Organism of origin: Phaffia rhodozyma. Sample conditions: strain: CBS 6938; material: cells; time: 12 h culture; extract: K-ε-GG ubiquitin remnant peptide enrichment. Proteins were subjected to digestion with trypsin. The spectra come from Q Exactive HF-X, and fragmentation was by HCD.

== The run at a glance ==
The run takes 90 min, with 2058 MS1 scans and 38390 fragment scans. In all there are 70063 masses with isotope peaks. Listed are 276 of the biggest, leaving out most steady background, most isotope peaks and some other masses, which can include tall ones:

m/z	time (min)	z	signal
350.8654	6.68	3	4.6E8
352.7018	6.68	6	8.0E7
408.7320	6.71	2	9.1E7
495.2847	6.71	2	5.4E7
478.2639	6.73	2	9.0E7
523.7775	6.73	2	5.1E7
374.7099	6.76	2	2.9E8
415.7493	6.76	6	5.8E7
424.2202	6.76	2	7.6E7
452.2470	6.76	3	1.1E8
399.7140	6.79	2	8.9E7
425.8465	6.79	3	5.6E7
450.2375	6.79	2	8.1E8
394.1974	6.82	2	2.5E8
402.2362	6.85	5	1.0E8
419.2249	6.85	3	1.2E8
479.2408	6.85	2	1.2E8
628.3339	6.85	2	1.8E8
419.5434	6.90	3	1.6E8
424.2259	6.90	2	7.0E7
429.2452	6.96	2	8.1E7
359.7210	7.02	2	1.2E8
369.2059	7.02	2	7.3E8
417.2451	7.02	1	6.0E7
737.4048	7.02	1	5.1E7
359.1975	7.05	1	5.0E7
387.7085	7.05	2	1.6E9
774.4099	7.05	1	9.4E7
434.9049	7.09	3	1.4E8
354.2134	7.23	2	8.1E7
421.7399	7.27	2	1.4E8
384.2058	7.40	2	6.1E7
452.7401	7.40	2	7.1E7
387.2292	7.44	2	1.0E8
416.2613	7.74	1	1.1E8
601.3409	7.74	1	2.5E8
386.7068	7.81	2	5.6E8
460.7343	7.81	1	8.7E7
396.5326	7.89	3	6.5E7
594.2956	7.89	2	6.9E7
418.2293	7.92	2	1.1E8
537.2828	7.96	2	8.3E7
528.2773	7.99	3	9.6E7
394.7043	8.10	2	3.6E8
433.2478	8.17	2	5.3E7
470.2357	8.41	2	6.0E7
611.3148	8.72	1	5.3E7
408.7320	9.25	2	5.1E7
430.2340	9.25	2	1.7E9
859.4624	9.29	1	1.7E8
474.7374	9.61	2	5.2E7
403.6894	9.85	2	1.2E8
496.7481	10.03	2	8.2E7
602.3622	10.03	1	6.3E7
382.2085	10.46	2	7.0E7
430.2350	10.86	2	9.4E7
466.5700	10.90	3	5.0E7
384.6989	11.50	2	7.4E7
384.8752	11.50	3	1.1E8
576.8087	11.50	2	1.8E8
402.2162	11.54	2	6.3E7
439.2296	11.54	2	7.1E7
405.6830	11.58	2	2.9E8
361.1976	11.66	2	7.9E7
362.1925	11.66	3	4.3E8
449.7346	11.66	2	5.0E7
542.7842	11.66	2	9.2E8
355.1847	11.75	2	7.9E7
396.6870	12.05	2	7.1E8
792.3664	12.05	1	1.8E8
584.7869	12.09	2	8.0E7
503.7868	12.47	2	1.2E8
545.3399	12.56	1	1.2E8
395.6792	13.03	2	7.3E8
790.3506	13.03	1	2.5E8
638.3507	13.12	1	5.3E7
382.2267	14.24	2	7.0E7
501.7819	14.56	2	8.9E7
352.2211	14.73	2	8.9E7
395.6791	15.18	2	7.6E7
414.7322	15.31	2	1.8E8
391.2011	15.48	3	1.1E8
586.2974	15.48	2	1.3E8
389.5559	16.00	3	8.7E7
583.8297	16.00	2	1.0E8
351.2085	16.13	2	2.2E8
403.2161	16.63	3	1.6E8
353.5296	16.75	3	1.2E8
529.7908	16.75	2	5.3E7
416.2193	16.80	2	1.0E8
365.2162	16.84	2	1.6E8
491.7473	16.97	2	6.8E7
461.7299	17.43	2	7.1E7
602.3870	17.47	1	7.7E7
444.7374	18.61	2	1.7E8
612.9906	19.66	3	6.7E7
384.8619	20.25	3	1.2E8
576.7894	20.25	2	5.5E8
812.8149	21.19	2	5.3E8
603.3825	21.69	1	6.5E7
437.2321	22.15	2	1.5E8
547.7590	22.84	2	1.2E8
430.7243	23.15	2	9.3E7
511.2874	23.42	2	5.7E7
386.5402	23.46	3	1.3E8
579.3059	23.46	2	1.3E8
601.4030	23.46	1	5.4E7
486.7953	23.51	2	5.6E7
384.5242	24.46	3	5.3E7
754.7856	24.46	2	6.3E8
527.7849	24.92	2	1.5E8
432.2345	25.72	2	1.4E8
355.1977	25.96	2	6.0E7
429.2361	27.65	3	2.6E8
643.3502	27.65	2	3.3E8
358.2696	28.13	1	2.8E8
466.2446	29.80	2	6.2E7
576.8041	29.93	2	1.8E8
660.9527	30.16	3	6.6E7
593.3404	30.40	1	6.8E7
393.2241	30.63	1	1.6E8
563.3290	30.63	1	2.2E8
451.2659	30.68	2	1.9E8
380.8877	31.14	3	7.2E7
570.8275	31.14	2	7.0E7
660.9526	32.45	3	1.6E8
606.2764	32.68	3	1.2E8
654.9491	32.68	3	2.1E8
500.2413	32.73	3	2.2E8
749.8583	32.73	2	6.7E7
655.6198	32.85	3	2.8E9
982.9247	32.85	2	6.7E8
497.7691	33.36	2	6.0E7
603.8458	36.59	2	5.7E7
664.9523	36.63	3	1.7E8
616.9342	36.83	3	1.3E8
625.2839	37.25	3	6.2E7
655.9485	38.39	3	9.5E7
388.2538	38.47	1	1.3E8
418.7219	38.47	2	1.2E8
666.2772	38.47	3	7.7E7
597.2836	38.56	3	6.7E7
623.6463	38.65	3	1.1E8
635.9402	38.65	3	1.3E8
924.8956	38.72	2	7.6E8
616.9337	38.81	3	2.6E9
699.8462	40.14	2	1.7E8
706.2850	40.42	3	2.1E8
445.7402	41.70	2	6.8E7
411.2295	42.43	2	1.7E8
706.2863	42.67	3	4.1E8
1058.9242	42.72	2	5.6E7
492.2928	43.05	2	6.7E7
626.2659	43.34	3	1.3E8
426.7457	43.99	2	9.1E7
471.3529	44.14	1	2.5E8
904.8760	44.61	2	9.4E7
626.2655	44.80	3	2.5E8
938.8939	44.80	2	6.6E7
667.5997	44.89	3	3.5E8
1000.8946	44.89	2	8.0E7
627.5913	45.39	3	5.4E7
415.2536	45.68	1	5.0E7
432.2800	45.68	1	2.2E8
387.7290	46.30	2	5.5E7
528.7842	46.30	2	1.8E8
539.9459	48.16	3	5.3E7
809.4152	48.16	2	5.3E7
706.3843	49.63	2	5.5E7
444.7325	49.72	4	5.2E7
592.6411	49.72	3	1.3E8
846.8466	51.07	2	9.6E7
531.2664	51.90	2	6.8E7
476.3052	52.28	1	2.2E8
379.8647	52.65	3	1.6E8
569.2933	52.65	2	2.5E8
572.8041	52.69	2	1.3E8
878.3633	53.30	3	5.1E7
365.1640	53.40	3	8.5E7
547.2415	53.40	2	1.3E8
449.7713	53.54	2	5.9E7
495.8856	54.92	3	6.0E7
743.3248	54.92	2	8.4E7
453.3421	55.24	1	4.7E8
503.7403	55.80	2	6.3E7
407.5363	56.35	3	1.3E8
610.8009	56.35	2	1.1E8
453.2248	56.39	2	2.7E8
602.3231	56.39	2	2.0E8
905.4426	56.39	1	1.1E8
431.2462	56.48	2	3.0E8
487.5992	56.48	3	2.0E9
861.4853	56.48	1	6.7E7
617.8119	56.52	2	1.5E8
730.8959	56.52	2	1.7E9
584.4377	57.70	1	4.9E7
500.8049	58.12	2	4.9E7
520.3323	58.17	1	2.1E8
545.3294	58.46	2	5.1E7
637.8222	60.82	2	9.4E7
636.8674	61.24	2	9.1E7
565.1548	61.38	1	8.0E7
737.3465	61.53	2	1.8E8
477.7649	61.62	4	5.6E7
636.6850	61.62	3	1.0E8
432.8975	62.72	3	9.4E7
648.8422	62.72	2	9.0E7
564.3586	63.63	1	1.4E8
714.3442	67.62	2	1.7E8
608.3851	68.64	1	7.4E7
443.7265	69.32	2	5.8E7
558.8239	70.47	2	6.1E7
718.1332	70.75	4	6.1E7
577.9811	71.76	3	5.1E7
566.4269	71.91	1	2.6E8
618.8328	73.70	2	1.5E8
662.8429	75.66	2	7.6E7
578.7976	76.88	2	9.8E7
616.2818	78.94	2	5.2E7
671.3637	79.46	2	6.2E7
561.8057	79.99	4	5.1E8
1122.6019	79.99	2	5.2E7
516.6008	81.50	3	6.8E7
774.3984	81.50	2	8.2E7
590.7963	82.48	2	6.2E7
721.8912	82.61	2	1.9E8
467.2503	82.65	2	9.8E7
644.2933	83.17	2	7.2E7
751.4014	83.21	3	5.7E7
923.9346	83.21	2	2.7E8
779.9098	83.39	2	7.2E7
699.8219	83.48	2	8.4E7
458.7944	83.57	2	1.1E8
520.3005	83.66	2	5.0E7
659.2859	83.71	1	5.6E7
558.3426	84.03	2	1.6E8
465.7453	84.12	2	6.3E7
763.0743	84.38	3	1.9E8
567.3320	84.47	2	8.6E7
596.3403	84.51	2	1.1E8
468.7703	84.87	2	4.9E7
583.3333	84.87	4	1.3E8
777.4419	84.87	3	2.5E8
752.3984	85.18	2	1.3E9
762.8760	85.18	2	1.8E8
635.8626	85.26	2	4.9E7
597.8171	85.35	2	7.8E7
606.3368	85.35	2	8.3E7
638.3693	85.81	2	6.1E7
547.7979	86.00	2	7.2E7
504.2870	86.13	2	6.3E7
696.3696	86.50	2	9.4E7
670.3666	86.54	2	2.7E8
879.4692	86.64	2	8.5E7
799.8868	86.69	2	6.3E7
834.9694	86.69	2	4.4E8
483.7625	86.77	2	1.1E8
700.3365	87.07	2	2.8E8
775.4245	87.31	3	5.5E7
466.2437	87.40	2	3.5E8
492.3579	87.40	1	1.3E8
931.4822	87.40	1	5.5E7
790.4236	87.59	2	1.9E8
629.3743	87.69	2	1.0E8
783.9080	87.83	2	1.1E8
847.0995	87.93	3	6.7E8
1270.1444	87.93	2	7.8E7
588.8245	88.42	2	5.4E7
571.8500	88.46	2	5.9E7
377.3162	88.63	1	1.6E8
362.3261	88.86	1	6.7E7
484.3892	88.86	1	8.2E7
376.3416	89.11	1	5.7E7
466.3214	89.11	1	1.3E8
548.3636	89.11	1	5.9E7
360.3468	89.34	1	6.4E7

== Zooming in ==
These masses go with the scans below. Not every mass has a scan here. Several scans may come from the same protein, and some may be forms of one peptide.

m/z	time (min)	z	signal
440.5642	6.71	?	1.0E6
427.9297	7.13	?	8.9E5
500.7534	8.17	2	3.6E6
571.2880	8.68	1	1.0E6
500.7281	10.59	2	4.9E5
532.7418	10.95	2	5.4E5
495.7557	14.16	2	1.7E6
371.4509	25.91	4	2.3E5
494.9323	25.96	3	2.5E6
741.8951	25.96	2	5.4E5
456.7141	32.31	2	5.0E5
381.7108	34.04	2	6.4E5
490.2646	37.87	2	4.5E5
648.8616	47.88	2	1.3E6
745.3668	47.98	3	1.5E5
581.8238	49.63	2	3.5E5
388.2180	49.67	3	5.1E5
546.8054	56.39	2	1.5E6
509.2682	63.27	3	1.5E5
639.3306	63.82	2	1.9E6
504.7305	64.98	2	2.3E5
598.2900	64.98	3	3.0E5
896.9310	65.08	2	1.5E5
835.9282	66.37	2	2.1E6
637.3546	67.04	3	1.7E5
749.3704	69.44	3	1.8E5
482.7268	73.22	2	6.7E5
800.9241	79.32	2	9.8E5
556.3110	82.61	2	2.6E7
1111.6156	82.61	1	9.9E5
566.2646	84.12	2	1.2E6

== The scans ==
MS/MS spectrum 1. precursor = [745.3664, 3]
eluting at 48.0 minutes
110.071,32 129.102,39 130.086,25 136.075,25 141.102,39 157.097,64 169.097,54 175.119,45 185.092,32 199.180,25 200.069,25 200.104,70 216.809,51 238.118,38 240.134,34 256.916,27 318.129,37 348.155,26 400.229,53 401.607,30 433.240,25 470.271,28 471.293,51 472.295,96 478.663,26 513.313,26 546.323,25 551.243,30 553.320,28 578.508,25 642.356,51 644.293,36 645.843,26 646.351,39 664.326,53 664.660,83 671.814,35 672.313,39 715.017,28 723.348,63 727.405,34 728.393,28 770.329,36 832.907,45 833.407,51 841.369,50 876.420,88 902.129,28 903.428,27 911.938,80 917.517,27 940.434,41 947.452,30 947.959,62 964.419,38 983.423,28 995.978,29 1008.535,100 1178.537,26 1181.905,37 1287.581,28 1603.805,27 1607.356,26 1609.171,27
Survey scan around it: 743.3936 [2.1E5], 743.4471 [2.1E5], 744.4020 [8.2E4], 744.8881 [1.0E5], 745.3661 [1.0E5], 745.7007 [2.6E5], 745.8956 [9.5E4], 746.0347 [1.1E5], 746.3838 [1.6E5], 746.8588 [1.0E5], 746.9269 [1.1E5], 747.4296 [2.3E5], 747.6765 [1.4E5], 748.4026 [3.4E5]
Peptide candidates:
1. VGSPAASGGAGNHYPNHFLPQR: highly likely, 90%
Ions assigned:
mz,ion
175.12,y1
400.23,y3
513.31,y4
1008.54,y8
832.91,y15 2+
876.42,y16 2+
911.94,y17 2+
947.45,y18 2+
995.98,y19 2+
664.33,y19 3+
157.10,b2
903.43,y17-NH3 2+
129.10,a2
240.13,PAA internal
110.07,H immonium
136.08,Y immonium
664.66,y19 3+ iso1
833.41,y15 2+ iso1
947.96,y18 2+ iso1

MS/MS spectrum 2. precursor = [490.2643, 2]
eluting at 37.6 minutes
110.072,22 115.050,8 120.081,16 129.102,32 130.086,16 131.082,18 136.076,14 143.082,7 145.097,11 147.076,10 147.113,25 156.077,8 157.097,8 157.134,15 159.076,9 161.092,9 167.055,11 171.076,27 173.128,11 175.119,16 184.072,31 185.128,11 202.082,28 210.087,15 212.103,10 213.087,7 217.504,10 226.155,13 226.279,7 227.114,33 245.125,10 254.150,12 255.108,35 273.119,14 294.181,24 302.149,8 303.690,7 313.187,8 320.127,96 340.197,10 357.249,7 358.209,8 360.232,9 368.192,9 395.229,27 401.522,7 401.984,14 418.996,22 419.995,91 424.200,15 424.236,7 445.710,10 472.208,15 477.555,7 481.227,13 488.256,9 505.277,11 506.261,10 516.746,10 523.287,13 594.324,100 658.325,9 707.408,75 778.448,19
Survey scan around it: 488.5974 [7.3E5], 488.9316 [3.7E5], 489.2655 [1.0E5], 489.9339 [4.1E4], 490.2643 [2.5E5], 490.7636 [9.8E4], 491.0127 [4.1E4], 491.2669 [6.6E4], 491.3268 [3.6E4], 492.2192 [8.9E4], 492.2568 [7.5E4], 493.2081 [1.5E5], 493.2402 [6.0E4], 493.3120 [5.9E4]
Peptide candidates:
1. GGSALAQTFK: almost certain, 99%
Ions assigned:
mz,ion
147.11,y1
294.18,y2
395.23,y3
523.29,y4
594.32,y5
707.41,y6
778.45,y7
115.05,b2
202.08,b3
273.12,b4
129.10,y1-H2O
130.09,y1-NH3
505.28,y4-H2O
506.26,y4-NH3
424.24,y8-H2O 2+
184.07,b3-H2O
255.11,b4-H2O
368.19,b5-H2O
245.13,a4
313.19,LAQ internal
120.08,F immonium

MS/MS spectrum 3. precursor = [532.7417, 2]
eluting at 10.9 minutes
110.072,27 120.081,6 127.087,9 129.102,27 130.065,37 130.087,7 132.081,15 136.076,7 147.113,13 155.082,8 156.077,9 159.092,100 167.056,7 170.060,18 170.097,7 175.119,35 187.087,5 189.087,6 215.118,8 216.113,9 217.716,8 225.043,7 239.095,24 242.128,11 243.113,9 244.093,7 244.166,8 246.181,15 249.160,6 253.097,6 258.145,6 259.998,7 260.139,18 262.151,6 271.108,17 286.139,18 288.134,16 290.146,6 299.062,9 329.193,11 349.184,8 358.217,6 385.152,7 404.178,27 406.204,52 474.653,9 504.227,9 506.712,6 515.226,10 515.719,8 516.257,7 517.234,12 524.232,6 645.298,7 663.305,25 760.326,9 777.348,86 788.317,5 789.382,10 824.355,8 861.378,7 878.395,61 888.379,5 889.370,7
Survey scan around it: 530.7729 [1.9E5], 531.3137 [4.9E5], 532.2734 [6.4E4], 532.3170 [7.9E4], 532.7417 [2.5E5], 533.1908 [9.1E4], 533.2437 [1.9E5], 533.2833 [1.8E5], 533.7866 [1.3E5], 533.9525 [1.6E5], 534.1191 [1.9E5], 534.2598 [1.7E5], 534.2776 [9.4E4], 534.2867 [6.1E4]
Peptide candidates:
1. WTNEQGSSR: almost certain, 99%
Ions assigned:
mz,ion
175.12,y1
262.15,y2
349.18,y3
406.20,y4
663.31,y6
777.35,y7
878.40,y8
288.13,b2
516.26,y5-H2O
517.23,y5-NH3
645.30,y6-H2O
760.33,y7-NH3
385.15,b3-NH3
260.14,a2
524.23,precursor-NH3 2+
244.09,NE internal
159.09,W immonium

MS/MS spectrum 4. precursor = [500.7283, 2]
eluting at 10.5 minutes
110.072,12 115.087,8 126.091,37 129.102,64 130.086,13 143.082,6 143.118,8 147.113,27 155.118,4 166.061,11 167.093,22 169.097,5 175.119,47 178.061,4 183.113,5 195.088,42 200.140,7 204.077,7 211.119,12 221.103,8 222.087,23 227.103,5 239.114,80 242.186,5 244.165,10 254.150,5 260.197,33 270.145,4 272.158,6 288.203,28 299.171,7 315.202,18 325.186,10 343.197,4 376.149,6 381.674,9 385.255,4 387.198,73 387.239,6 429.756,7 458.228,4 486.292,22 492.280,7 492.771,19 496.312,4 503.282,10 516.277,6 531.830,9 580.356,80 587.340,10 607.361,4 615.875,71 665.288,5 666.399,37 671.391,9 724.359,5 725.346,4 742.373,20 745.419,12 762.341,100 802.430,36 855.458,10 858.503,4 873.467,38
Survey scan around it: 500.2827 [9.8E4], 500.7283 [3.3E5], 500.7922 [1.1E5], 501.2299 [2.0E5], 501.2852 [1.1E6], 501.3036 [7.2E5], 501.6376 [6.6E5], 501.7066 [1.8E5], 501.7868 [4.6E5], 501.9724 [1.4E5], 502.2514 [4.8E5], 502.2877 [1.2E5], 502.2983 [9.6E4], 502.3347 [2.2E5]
Peptide candidates:
1. THPYDPDR: highly likely, 95%
Ions assigned:
mz,ion
175.12,y1
387.20,y3
665.29,y5
762.34,y6
381.67,y6 2+
239.11,b2
221.10,b2-H2O
211.12,a2
376.15,PYD internal
110.07,H immonium
Likely interfering peptide: KASQTPELK [z=2] - y1 147.11, b2 200.14, y2 260.20, y4 486.29, b5 516.28, y5 587.34, b7 742.37, y7 802.43, b8 855.46, y8 873.47

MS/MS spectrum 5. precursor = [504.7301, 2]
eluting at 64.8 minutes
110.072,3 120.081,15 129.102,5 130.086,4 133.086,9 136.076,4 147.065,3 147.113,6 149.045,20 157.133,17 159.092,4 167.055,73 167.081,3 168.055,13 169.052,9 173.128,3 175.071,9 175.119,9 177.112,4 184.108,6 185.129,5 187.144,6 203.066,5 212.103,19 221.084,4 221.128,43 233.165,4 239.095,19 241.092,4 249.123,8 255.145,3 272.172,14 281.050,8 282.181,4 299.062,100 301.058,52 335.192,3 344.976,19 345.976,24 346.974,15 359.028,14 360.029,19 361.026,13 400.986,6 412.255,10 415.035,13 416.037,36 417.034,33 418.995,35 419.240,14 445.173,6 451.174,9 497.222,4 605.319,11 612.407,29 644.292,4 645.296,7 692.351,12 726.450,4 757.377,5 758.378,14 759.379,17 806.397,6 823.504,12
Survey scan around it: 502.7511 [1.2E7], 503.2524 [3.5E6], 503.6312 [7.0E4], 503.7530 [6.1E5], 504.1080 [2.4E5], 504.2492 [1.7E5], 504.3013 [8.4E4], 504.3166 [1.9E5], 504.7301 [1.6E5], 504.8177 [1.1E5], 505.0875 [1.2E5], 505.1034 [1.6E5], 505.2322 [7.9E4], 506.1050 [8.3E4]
Peptide candidates:
1. DSNSWFPR: highly likely, 90%
Ions assigned:
mz,ion
175.12,y1
272.17,y2
419.24,y3
605.32,y4
692.35,y5
806.40,y6
203.07,b2
255.15,y2-NH3
175.07,a2
120.08,F immonium
159.09,W immonium
Likely interfering peptide: AIPNPALLAK [z=2] - y1 147.11, b2 185.13, b3 282.18, y6 612.41, y7 726.45, y8 823.50

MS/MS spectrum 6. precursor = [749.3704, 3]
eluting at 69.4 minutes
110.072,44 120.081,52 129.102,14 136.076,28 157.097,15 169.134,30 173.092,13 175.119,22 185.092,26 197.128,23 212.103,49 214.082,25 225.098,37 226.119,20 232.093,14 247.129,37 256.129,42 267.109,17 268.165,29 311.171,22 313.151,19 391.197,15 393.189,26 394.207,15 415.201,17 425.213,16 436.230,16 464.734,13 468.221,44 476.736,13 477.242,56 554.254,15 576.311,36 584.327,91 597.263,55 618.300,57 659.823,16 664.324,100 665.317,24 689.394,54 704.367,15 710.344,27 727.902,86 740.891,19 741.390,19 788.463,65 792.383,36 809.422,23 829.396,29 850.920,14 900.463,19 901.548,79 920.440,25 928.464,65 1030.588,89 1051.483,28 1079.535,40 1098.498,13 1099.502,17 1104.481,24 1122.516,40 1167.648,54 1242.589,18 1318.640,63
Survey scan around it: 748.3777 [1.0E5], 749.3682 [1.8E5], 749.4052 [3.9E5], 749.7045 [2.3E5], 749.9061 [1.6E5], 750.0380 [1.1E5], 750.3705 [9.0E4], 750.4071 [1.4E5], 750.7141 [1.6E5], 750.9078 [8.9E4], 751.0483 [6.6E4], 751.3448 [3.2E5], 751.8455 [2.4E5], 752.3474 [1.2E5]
Peptide candidates:
1. SHPAPQPNVPVAMQQPMFNR: almost certain, 99%
Ions assigned:
mz,ion
175.12,y1
436.23,y3
664.32,y5
792.38,y6
920.44,y7
1051.48,y8
1122.52,y9
1318.64,y11
659.82,y11 2+
225.10,b2
393.19,b4
618.30,b6
829.40,b8
415.20,b8 2+
928.46,b9
464.73,b9 2+
900.46,a9
268.17,PVA internal
311.17,PNV internal
394.21,PAPQ internal
110.07,H immonium
120.08,F immonium

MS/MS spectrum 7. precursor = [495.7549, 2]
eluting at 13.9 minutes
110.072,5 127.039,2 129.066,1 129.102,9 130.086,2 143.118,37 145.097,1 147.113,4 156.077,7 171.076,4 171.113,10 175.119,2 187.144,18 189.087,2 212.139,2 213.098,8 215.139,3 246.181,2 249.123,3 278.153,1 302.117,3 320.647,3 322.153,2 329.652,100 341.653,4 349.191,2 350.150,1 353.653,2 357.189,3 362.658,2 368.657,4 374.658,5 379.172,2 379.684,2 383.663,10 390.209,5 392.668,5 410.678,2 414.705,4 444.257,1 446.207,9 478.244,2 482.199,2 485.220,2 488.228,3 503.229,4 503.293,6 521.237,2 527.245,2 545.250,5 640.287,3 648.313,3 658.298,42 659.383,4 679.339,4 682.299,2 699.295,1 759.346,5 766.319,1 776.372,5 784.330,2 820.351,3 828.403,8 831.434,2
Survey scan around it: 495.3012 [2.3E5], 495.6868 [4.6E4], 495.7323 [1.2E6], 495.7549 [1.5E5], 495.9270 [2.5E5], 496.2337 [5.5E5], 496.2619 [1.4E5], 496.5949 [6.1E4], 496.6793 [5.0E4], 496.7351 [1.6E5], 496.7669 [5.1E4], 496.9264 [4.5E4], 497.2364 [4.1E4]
Peptide candidates:
1. TLQNNAAMK: highly likely, 90%
Ions assigned:
mz,ion
147.11,y1
278.15,y2
349.19,y3
648.31,y6
776.37,y7
215.14,b2
129.10,y1-H2O
130.09,y1-NH3
759.35,y7-NH3
187.14,a2

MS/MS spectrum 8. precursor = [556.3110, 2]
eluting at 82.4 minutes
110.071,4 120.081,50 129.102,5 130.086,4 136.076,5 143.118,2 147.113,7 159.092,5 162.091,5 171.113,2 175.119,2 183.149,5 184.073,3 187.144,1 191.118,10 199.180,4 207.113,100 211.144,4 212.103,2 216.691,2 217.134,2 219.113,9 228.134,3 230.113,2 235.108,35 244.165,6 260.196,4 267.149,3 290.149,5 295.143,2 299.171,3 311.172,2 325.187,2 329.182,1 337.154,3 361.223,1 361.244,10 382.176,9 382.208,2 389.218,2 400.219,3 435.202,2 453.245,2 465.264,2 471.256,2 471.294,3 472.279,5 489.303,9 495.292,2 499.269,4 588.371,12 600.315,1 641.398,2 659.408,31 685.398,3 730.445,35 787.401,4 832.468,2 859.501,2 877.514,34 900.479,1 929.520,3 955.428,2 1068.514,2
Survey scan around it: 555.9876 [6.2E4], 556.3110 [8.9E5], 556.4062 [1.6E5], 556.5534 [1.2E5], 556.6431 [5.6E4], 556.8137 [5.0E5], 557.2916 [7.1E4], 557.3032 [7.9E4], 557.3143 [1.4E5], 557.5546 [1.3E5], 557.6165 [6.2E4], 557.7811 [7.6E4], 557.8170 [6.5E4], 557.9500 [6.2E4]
Peptide candidates:
1. SFFAAVQTLK: almost certain, 99%
Ions assigned:
mz,ion
147.11,y1
260.20,y2
361.24,y3
489.30,y4
588.37,y5
659.41,y6
730.45,y7
877.51,y8
235.11,b2
382.18,b3
129.10,y1-H2O
130.09,y1-NH3
471.29,y4-H2O
472.28,y4-NH3
641.40,y6-H2O
859.50,y8-H2O
435.20,b4-H2O
207.11,a2
143.12,AV-CO internal
171.11,AV internal
191.12,FA-CO internal
212.10,QT-H2O internal
219.11,FA internal
228.13,VQ internal
230.11,QT internal
267.15,FF-CO internal
290.15,FAA internal
295.14,FF internal
299.17,AVQ internal
311.17,VQT-H2O internal
329.18,VQT internal
389.22,FAAV internal
400.22,AVQT internal
120.08,F immonium

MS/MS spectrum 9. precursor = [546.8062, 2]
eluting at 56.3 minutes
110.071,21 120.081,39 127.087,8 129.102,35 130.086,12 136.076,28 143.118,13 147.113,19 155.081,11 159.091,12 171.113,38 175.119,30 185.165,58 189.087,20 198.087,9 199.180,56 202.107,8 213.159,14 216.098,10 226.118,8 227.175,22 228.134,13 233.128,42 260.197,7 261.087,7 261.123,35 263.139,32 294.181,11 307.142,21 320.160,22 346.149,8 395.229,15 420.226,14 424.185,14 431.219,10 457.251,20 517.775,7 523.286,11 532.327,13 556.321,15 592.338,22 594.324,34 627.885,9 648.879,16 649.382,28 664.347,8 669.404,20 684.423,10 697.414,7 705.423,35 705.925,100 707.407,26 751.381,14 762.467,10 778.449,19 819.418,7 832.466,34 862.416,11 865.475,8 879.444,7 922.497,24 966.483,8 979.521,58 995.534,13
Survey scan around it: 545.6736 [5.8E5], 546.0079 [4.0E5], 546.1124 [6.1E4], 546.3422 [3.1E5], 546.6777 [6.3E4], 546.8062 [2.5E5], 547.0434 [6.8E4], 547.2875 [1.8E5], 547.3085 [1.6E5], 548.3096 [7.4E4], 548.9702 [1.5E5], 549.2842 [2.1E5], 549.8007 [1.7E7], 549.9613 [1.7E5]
Relative to scan 2, this peptide measures about 113.08 Da heavier. Recurring here: that scan's y1, y2, y3, y4, y5, y6 and y7. Moved by the same mass: that scan's b2 to 228.13 (b3 here).
Peptide candidates:
1. LGGSALAQTFK: almost certain, 99%
Ions assigned:
mz,ion
147.11,y1
294.18,y2
395.23,y3
523.29,y4
594.32,y5
707.41,y6
778.45,y7
865.48,y8
922.50,y9
979.52,y10
171.11,b2
228.13,b3
129.10,y1-H2O
130.09,y1-NH3
143.12,a2
198.09,GSA-H2O internal
216.10,GSA internal
120.08,F immonium

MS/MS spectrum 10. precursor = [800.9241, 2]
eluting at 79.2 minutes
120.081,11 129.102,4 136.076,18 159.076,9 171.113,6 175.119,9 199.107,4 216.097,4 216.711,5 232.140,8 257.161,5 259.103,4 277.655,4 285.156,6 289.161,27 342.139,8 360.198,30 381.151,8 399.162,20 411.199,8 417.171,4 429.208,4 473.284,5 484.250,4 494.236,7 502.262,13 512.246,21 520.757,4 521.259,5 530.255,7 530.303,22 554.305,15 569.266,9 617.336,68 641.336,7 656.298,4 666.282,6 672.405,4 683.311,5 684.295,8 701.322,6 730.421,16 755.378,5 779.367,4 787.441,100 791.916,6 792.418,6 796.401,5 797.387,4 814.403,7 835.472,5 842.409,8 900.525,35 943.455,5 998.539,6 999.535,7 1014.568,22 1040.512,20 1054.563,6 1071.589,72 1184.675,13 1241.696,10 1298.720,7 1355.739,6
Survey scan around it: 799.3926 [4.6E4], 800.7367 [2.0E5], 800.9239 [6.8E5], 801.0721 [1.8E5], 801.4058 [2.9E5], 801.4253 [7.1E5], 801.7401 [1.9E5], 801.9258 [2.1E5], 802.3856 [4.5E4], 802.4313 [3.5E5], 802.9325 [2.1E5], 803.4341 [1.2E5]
Peptide candidates:
1. TGSGGGLGNLGISGLAGGR: almost certain, 99%
Ions assigned:
mz,ion
175.12,y1
232.14,y2
289.16,y3
360.20,y4
473.28,y5
530.30,y6
617.34,y7
730.42,y8
787.44,y9
900.53,y10
1014.57,y11
1071.59,y12
1184.68,y13
1241.70,y14
1298.72,y15
1355.74,y16
159.08,b2
417.17,b6
530.26,b7
701.32,b9
814.40,b10
1054.56,y12-NH3
342.14,b5-H2O
399.16,b6-H2O
512.25,b7-H2O
569.27,b8-H2O
683.31,b9-H2O
684.30,b9-NH3
796.40,b10-H2O
502.26,a7
791.92,precursor-H2O 2+
171.11,GL internal
259.10,GSGG internal
285.16,LGN internal
792.42,precursor-H2O 2+ iso1
Likely interfering peptide: KPVLAYYYFNTPTSNSPPNAR [z=3] - y5 554.31, y6 641.34, b6 672.41, y7 755.38, b7 835.47, y8 842.41, y9 943.46, b8 998.54, y10 1040.51

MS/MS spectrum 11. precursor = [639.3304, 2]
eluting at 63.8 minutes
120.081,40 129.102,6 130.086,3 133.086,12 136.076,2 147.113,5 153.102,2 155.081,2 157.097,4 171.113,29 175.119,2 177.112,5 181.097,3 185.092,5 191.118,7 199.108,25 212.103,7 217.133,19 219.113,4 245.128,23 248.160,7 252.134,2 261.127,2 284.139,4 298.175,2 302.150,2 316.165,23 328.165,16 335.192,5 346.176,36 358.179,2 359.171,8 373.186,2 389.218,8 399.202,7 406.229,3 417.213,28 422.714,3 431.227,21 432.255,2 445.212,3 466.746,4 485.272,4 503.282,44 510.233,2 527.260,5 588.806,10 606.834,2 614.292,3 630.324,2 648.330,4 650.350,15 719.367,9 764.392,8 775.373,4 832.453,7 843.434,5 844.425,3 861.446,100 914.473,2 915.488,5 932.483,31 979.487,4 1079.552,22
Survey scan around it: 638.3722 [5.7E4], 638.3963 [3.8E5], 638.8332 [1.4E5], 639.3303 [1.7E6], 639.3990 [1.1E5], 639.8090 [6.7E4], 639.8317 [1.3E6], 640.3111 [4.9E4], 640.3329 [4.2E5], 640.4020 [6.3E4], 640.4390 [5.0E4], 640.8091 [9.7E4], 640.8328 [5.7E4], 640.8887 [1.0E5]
Peptide candidates:
1. TPFAPNFPASTK: almost certain, 99%
Ions assigned:
mz,ion
147.11,y1
248.16,y2
335.19,y3
406.23,y4
503.28,y5
650.35,y6
764.39,y7
861.45,y8
431.23,y8 2+
932.48,y9
466.75,y9 2+
1079.55,y10
588.81,y11 2+
199.11,b2
346.18,b3
417.21,b4
775.37,b7
129.10,y1-H2O
130.09,y1-NH3
485.27,y5-H2O
843.43,y8-H2O
844.43,y8-NH3
422.71,y8-NH3 2+
914.47,y9-H2O
181.10,b2-H2O
328.17,b3-H2O
399.20,b4-H2O
171.11,a2
389.22,a4
630.32,precursor-H2O 2+
191.12,FA-CO internal
212.10,PN internal
217.13,PF-CO internal
219.11,FA internal
245.13,PF internal
316.17,PFA internal
359.17,PNF internal
527.26,PFAPN internal
614.29,PNFPAS internal
120.08,F immonium

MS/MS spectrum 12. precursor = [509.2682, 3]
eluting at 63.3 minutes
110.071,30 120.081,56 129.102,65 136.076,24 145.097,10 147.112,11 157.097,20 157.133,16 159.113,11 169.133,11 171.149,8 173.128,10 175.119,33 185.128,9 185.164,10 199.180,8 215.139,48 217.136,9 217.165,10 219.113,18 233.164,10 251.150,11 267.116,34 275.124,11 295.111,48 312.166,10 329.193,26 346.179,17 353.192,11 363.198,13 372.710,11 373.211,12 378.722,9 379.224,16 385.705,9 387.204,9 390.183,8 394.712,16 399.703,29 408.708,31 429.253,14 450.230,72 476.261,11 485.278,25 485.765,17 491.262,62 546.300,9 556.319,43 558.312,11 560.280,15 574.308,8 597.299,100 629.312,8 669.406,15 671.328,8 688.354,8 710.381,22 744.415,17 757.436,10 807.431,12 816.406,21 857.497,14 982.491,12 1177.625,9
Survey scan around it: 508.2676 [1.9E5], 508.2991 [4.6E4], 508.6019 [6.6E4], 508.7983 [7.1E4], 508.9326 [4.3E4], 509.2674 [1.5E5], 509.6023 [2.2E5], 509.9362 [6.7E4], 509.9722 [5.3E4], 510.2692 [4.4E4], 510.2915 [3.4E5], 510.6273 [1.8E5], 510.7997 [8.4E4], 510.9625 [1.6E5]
Peptide candidates:
1. [+43.0058]-IIHHGSQIFSSTR: highly likely, 85%
2. anything else: less likely, 15%
Ions assigned:
mz,ion
175.12,y1
363.20,y3
450.23,y4
597.30,y5
710.38,y6
982.49,y9
560.28,y10 2+
157.10,b1
688.35,b6
816.41,b7
408.71,b7 2+
399.70,b7-H2O 2+
129.10,a1
251.15,IH internal
275.12,HH internal
110.07,H immonium
120.08,F immonium

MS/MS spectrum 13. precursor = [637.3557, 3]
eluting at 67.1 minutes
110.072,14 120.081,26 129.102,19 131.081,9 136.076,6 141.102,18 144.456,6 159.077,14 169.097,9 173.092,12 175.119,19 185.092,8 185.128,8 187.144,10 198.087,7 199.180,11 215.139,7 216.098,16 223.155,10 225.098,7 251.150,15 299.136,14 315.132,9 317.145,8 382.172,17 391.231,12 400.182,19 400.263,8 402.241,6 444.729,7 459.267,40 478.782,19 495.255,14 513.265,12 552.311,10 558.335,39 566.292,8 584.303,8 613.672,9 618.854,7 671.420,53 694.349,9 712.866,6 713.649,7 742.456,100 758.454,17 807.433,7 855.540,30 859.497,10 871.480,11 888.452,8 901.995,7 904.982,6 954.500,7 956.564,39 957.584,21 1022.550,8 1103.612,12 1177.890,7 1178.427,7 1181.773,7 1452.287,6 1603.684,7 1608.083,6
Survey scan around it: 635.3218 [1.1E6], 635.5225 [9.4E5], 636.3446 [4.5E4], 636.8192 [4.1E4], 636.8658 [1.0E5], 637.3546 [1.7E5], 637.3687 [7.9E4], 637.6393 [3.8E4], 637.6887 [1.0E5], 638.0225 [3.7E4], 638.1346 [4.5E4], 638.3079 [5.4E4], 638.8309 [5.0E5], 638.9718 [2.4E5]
Peptide candidates:
1. APSTLSHIFPTSGTLKPR: almost certain, 99%
Ions assigned:
mz,ion
175.12,y1
400.26,y3
671.42,y6
758.45,y7
859.50,y8
478.78,y9 2+
1103.61,y10
552.31,y10 2+
871.48,y16 2+
613.67,y17 3+
169.10,b2
694.35,b7
807.43,b8
954.50,b9
141.10,a2
110.07,H immonium
120.08,F immonium
Likely interfering peptide: TGGTTIALVGQVR [z=2] - b2 159.08, b3 216.10, b4 317.15, y3 402.24, y4 459.27, y5 558.34, y7 742.46, y8 855.54

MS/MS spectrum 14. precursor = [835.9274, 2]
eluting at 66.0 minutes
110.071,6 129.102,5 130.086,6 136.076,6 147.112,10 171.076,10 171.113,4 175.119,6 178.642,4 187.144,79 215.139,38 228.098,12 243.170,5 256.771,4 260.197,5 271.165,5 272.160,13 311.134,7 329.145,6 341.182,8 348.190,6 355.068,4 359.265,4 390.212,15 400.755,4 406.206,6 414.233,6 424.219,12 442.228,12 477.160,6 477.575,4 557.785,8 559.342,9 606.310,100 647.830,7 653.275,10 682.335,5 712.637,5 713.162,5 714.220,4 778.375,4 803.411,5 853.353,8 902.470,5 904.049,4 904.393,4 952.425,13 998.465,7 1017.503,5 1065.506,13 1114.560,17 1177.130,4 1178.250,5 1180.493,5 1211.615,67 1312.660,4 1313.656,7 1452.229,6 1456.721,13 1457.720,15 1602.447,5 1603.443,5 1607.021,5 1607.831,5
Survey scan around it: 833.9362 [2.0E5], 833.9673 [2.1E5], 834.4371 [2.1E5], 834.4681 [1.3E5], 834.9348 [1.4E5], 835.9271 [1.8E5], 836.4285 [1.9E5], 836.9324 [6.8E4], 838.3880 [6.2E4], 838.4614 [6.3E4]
Peptide candidates:
1. TIGSTPPDVEDAEVIK: almost certain, 99%
Ions assigned:
mz,ion
147.11,y1
260.20,y2
359.27,y3
559.34,y5
803.41,y7
1017.50,y9
1114.56,y10
557.79,y10 2+
1211.62,y11
606.31,y11 2+
1312.66,y12
1456.72,y14
215.14,b2
272.16,b3
129.10,y1-H2O
130.09,y1-NH3
243.17,y2-NH3
647.83,y12-H2O 2+
341.18,b4-H2O
442.23,b5-H2O
187.14,a2
171.11,IG internal
653.28,PPDVED internal
1457.72,y14 iso1

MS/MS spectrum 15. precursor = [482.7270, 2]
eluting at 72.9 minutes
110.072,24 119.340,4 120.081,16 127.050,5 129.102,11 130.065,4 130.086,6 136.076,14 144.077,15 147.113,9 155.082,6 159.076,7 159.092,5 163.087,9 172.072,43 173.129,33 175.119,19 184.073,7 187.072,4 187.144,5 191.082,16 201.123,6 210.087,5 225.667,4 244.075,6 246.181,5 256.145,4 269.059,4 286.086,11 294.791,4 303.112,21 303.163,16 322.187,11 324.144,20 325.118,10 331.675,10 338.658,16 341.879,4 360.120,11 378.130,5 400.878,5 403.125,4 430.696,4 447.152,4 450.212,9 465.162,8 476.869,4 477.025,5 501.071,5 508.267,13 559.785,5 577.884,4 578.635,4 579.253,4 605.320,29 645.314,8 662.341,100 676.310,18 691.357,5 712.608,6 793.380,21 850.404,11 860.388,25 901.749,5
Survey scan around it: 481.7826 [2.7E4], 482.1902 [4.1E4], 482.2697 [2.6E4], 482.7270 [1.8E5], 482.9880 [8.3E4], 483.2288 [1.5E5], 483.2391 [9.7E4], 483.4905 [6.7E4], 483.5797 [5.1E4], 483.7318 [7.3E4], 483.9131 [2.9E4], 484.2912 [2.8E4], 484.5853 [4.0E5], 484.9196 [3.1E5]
Peptide candidates:
1. NGMGPWFR: almost certain, 99%
Ions assigned:
mz,ion
175.12,y1
322.19,y2
508.27,y3
605.32,y4
303.16,y4 2+
662.34,y5
331.68,y5 2+
793.38,y6
850.40,y7
172.07,b2
303.11,b3
645.31,y5-NH3
286.09,b3-NH3
144.08,a2
155.08,GP internal
120.08,F immonium
159.09,W immonium

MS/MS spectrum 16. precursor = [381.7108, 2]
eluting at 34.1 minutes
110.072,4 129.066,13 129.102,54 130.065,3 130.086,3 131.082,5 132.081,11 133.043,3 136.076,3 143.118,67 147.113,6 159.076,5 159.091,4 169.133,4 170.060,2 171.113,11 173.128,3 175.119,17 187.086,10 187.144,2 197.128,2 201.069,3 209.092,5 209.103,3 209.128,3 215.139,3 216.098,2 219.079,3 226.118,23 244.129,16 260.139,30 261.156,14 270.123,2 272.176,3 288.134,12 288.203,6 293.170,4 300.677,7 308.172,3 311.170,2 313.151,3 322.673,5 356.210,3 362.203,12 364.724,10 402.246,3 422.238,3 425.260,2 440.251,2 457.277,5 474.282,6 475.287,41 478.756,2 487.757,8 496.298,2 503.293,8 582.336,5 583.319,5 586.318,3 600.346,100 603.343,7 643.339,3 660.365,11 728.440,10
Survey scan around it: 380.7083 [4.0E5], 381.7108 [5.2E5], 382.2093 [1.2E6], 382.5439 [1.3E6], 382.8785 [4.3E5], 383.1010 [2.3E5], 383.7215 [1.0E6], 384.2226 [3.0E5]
Peptide candidates: none found

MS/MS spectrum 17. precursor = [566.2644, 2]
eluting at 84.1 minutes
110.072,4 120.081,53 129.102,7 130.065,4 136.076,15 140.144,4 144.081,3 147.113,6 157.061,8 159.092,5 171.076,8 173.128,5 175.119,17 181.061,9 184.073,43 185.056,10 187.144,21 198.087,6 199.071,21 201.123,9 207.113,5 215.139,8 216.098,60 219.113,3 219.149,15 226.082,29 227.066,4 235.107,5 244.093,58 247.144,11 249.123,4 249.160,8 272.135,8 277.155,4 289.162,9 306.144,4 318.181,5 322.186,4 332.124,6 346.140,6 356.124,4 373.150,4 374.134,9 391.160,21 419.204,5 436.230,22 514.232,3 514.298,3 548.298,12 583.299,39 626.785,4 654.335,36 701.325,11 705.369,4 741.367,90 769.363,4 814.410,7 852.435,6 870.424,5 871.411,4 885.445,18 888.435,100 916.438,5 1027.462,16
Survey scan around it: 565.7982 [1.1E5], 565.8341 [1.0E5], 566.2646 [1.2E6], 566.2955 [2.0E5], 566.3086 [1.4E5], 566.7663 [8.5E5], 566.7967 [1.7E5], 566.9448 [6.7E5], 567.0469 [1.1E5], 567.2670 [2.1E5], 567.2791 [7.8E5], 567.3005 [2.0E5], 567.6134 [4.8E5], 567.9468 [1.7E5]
Peptide candidates:
1. NEFSAFFNR: almost certain, 99%
Ions assigned:
mz,ion
175.12,y1
289.16,y2
436.23,y3
583.30,y4
654.34,y5
741.37,y6
888.44,y7
244.09,b2
391.16,b3
272.14,y2-NH3
419.20,y3-NH3
870.42,y7-H2O
871.41,y7-NH3
226.08,b2-H2O
227.07,b2-NH3
373.15,b3-H2O
374.13,b3-NH3
216.10,a2
207.11,FS-CO internal
219.11,AF internal
235.11,FS internal
306.14,FSA internal
120.08,F immonium

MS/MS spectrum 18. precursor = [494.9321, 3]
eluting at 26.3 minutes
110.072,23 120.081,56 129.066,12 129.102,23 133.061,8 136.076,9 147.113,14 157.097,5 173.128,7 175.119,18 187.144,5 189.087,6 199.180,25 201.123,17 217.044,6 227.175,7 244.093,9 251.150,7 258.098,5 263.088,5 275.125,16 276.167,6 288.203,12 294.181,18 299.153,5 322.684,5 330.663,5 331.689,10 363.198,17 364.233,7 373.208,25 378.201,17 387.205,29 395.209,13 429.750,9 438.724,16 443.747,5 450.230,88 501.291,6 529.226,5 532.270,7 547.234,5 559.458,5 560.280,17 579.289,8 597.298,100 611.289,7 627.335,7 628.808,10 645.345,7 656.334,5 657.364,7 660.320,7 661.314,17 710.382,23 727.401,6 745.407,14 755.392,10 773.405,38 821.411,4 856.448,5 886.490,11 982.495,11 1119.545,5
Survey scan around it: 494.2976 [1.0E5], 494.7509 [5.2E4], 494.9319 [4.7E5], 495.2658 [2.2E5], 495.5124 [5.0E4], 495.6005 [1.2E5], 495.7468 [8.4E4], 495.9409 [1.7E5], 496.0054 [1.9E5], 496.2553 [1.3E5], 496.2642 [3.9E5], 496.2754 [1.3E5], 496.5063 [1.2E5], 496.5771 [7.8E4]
Against scan 12, the neutral mass is about 43.01 Da lighter. The peaks in common include scan 12's y1, y3, y4, y5, y6, y9 and y10 2+. Moved by the same mass, divided by the ion's charge: scan 12's b6 to 645.35, b7 to 773.41, b7 2+ to 387.21.
Peptide candidates:
1. IIHHGSQIFSSTR: almost certain, 99%
Ions assigned:
mz,ion
175.12,y1
276.17,y2
363.20,y3
450.23,y4
597.30,y5
299.15,y5 2+
710.38,y6
982.50,y9
1119.55,y10
560.28,y10 2+
628.81,y11 2+
227.18,b2
364.23,b3
501.29,b4
251.15,b4 2+
645.35,b6
773.41,b7
387.21,b7 2+
886.49,b8
443.75,b8 2+
579.29,y5-H2O
821.41,y7-NH3
627.34,b6-H2O
755.39,b7-H2O
378.20,b7-H2O 2+
199.18,a2
745.41,a7
189.09,ST internal
275.13,HH internal
110.07,H immonium
120.08,F immonium

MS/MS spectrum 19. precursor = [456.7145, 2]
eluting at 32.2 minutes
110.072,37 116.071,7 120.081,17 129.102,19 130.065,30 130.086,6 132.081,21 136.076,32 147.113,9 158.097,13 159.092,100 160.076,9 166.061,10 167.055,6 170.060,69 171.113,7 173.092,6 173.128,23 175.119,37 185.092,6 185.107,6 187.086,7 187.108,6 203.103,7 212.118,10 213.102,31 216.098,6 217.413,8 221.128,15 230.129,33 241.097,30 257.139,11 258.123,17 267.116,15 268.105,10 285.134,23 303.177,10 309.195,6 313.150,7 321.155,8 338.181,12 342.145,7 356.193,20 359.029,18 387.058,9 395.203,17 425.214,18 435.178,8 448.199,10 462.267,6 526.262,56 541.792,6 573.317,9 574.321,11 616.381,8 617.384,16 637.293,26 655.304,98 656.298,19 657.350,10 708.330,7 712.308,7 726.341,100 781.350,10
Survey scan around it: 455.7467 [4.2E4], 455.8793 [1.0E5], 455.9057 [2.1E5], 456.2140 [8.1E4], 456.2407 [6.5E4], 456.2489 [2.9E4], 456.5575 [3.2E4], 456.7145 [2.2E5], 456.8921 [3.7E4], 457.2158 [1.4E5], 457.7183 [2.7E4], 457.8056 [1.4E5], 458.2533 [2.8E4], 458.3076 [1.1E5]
Peptide candidates:
1. WAETSYR: almost certain, 99%
Ions assigned:
mz,ion
175.12,y1
338.18,y2
425.21,y3
526.26,y4
655.30,y5
726.34,y6
258.12,b2
321.16,y2-NH3
637.29,y5-H2O
708.33,y6-H2O
230.13,a2
448.20,precursor-NH3 2+
136.08,Y immonium
159.09,W immonium

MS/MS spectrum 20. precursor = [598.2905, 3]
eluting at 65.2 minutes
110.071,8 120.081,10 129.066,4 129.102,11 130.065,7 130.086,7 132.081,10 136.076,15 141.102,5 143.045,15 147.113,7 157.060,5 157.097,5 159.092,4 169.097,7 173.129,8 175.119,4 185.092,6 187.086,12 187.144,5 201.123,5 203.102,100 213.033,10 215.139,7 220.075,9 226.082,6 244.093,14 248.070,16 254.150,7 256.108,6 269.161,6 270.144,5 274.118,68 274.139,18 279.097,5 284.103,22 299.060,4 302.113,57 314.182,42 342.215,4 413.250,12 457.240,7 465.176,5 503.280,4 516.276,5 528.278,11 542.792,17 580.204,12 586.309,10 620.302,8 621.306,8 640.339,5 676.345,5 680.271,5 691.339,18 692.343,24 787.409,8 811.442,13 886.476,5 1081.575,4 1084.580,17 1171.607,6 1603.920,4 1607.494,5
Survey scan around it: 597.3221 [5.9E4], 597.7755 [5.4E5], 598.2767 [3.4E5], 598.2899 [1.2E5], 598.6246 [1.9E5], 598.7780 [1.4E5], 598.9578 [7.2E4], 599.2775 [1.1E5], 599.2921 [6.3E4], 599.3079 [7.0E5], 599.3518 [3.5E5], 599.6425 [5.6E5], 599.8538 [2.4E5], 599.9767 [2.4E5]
Peptide candidates:
1. SC[+57.0215]SSSLSPTVFHNLEK: almost certain, 99%
Ions assigned:
mz,ion
147.11,y1
503.28,y4
640.34,y5
787.41,y6
886.48,y7
1084.58,y9
542.79,y9 2+
1171.61,y10
586.31,y10 2+
248.07,b2
129.10,y1-H2O
130.09,y1-NH3
220.08,a2
110.07,H immonium
120.08,F immonium

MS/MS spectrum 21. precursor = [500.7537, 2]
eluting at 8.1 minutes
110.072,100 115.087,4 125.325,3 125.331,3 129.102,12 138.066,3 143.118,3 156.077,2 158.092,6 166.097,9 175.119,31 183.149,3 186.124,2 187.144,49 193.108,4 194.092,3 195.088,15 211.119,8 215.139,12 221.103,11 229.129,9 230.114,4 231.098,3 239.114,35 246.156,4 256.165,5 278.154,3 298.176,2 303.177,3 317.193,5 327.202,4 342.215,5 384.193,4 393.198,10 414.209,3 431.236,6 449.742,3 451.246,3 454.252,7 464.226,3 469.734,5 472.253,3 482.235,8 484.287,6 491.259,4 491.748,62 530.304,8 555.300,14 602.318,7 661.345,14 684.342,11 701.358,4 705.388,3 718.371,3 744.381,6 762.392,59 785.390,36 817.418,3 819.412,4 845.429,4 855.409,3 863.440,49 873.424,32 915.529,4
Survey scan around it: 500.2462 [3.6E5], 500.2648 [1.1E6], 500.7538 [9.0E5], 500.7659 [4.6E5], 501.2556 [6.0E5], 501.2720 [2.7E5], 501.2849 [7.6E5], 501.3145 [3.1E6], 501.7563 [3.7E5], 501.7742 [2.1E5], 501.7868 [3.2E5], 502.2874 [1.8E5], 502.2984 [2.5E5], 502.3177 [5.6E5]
Peptide candidates:
1. HTTMVQGAR: almost certain, 99%
Ions assigned:
mz,ion
175.12,y1
246.16,y2
303.18,y3
431.24,y4
530.30,y5
661.35,y6
762.39,y7
863.44,y8
239.11,b2
158.09,y1-NH3
229.13,y2-NH3
414.21,y4-NH3
744.38,y7-H2O
845.43,y8-H2O
221.10,b2-H2O
211.12,a2
491.75,precursor-H2O 2+
110.07,H immonium

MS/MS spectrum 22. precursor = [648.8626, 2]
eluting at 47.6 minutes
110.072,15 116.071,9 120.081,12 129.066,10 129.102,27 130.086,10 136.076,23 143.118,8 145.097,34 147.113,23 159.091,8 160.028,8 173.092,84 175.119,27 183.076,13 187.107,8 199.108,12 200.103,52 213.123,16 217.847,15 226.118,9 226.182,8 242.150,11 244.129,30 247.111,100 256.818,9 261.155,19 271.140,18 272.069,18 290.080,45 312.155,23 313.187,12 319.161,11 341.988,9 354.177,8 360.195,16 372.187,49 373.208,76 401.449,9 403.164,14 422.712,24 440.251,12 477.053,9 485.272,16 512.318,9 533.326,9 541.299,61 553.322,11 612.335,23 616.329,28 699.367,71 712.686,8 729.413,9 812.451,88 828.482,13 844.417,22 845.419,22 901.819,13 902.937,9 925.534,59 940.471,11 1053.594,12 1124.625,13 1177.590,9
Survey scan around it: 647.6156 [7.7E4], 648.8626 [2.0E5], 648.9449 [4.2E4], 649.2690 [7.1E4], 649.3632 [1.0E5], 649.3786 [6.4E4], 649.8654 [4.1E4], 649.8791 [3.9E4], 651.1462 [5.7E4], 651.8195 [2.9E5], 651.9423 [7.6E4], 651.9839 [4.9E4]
Peptide candidates:
1. TAAQILSAPAPEK: almost certain, 99%
Ions assigned:
mz,ion
147.11,y1
373.21,y3
541.30,y5
612.34,y6
699.37,y7
812.45,y8
925.53,y9
1053.59,y10
1124.63,y11
173.09,b2
244.13,b3
372.19,b4
485.27,b5
129.10,y1-H2O
130.09,y1-NH3
226.12,b3-H2O
354.18,b4-H2O
145.10,a2
200.10,AQ internal
242.15,QI internal
271.14,AAQ internal
313.19,AQI internal

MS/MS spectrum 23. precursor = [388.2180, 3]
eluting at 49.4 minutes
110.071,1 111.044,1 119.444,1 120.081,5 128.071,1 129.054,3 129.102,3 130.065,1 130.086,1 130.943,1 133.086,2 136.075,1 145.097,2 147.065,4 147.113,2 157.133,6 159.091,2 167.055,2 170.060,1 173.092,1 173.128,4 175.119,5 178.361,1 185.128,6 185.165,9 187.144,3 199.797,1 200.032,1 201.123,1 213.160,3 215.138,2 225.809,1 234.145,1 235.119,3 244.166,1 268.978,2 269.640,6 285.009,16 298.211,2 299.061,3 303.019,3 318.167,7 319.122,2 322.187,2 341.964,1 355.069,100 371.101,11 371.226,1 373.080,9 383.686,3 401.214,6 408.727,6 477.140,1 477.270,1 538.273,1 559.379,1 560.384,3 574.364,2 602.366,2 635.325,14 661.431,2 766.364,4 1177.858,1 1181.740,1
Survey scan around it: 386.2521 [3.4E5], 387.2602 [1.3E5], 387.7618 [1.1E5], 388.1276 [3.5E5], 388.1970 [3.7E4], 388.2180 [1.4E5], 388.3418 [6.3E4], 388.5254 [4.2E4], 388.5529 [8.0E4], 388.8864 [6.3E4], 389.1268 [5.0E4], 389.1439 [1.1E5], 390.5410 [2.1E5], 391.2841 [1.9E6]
Peptide candidates:
1. VLAIMPHPER: almost certain, 99%
Ions assigned:
mz,ion
175.12,y1
401.21,y3
538.27,y4
269.64,y4 2+
635.33,y5
318.17,y5 2+
766.36,y6
383.69,y6 2+
213.16,b2
185.17,a2
110.07,H immonium

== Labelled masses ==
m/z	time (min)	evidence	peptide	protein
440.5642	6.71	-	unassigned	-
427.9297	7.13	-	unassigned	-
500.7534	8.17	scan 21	HTTMVQGAR	Integral membrane ankyrin-repeat protein Kidins220 (Protein kinase D substrate) (A0A0F7ST31)
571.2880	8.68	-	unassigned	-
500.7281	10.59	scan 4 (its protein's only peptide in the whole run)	THPYDPDR	V-type proton ATPase subunit F (A0A0F7SWG0) (rests on one peptide)
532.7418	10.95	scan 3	WTNEQGSSR	Phosphoribosylformylglycinamidine synthase (A0A0F7SFA4)
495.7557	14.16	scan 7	TLQNNAAMK	Integral membrane ankyrin-repeat protein Kidins220 (Protein kinase D substrate) (A0A0F7ST31)
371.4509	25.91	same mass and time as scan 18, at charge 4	IIHHGSQIFSSTR	Phosphoribosylformylglycinamidine synthase (A0A0F7SFA4)
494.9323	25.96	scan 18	IIHHGSQIFSSTR	Phosphoribosylformylglycinamidine synthase (A0A0F7SFA4)
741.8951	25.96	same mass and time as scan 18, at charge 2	IIHHGSQIFSSTR	Phosphoribosylformylglycinamidine synthase (A0A0F7SFA4)
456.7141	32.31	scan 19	WAETSYR	Phosphoribosylformylglycinamidine synthase (A0A0F7SFA4)
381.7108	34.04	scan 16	unassigned	-
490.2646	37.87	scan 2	GGSALAQTFK	Phosphoribosylformylglycinamidine synthase (A0A0F7SFA4)
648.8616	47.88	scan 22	TAAQILSAPAPEK	Integral membrane ankyrin-repeat protein Kidins220 (Protein kinase D substrate) (A0A0F7ST31)
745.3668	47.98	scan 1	VGSPAASGGAGNHYPNHFLPQR	Integral membrane ankyrin-repeat protein Kidins220 (Protein kinase D substrate) (A0A0F7ST31)
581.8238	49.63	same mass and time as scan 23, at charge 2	VLAIMPHPER	Phosphoribosylformylglycinamidine synthase (A0A0F7SFA4)
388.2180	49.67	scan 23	VLAIMPHPER	Phosphoribosylformylglycinamidine synthase (A0A0F7SFA4)
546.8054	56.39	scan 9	LGGSALAQTFK	Phosphoribosylformylglycinamidine synthase (A0A0F7SFA4)
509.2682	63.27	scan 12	[+43.0058]-IIHHGSQIFSSTR	Phosphoribosylformylglycinamidine synthase (A0A0F7SFA4)
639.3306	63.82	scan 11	TPFAPNFPASTK	Integral membrane ankyrin-repeat protein Kidins220 (Protein kinase D substrate) (A0A0F7ST31)
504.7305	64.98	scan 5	DSNSWFPR	Phosphoribosylformylglycinamidine synthase (A0A0F7SFA4)
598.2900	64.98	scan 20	SC[+57.0215]SSSLSPTVFHNLEK	Acyl-CoA synthetase (A0A0F7SVA4)
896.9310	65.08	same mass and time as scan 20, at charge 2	SC[+57.0215]SSSLSPTVFHNLEK	Acyl-CoA synthetase (A0A0F7SVA4)
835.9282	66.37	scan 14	TIGSTPPDVEDAEVIK	Phosphoribosylformylglycinamidine synthase (A0A0F7SFA4)
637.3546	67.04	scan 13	APSTLSHIFPTSGTLKPR	Acyl-CoA synthetase (A0A0F7SVA4)
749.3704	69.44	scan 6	SHPAPQPNVPVAMQQPMFNR	Integral membrane ankyrin-repeat protein Kidins220 (Protein kinase D substrate) (A0A0F7ST31)
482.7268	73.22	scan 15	NGMGPWFR	Phosphoribosylformylglycinamidine synthase (A0A0F7SFA4)
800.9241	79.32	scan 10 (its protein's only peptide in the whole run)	TGSGGGLGNLGISGLAGGR	Protein CASP (A0A0F7SN10) (rests on one peptide)
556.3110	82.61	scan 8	SFFAAVQTLK	Phosphoribosylformylglycinamidine synthase (A0A0F7SFA4)
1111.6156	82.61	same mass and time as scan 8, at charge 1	SFFAAVQTLK	Phosphoribosylformylglycinamidine synthase (A0A0F7SFA4)
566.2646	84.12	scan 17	NEFSAFFNR	Phosphoribosylformylglycinamidine synthase (A0A0F7SFA4)

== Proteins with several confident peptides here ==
- Scans 1, 6, 7, 11, 21 and 22: 6 peptides of Integral membrane ankyrin-repeat protein Kidins220 (Protein kinase D substrate) (A0A0F7ST31, Phaffia rhodozyma). These scans cover residues 255-274, 572-592, 675-683, 690-711 and 795-807 of its 903 residues.
- Scans 2, 3, 5, 8, 9, 12, 14, 15, 17, 18, 19 and 23: 11 peptides of Phosphoribosylformylglycinamidine synthase (A0A0F7SFA4, Phaffia rhodozyma). These scans cover residues 902-910, 958-994, 1096-1108, 1115-1121, 1255-1263, 1389-1398, 1403-1410 and 1418-1425 of its 1435 residues.
- Scans 13 and 20: 2 peptides of Acyl-CoA synthetase (A0A0F7SVA4, Phaffia rhodozyma). These scans cover residues 2-19 and 303-318 of its 545 residues.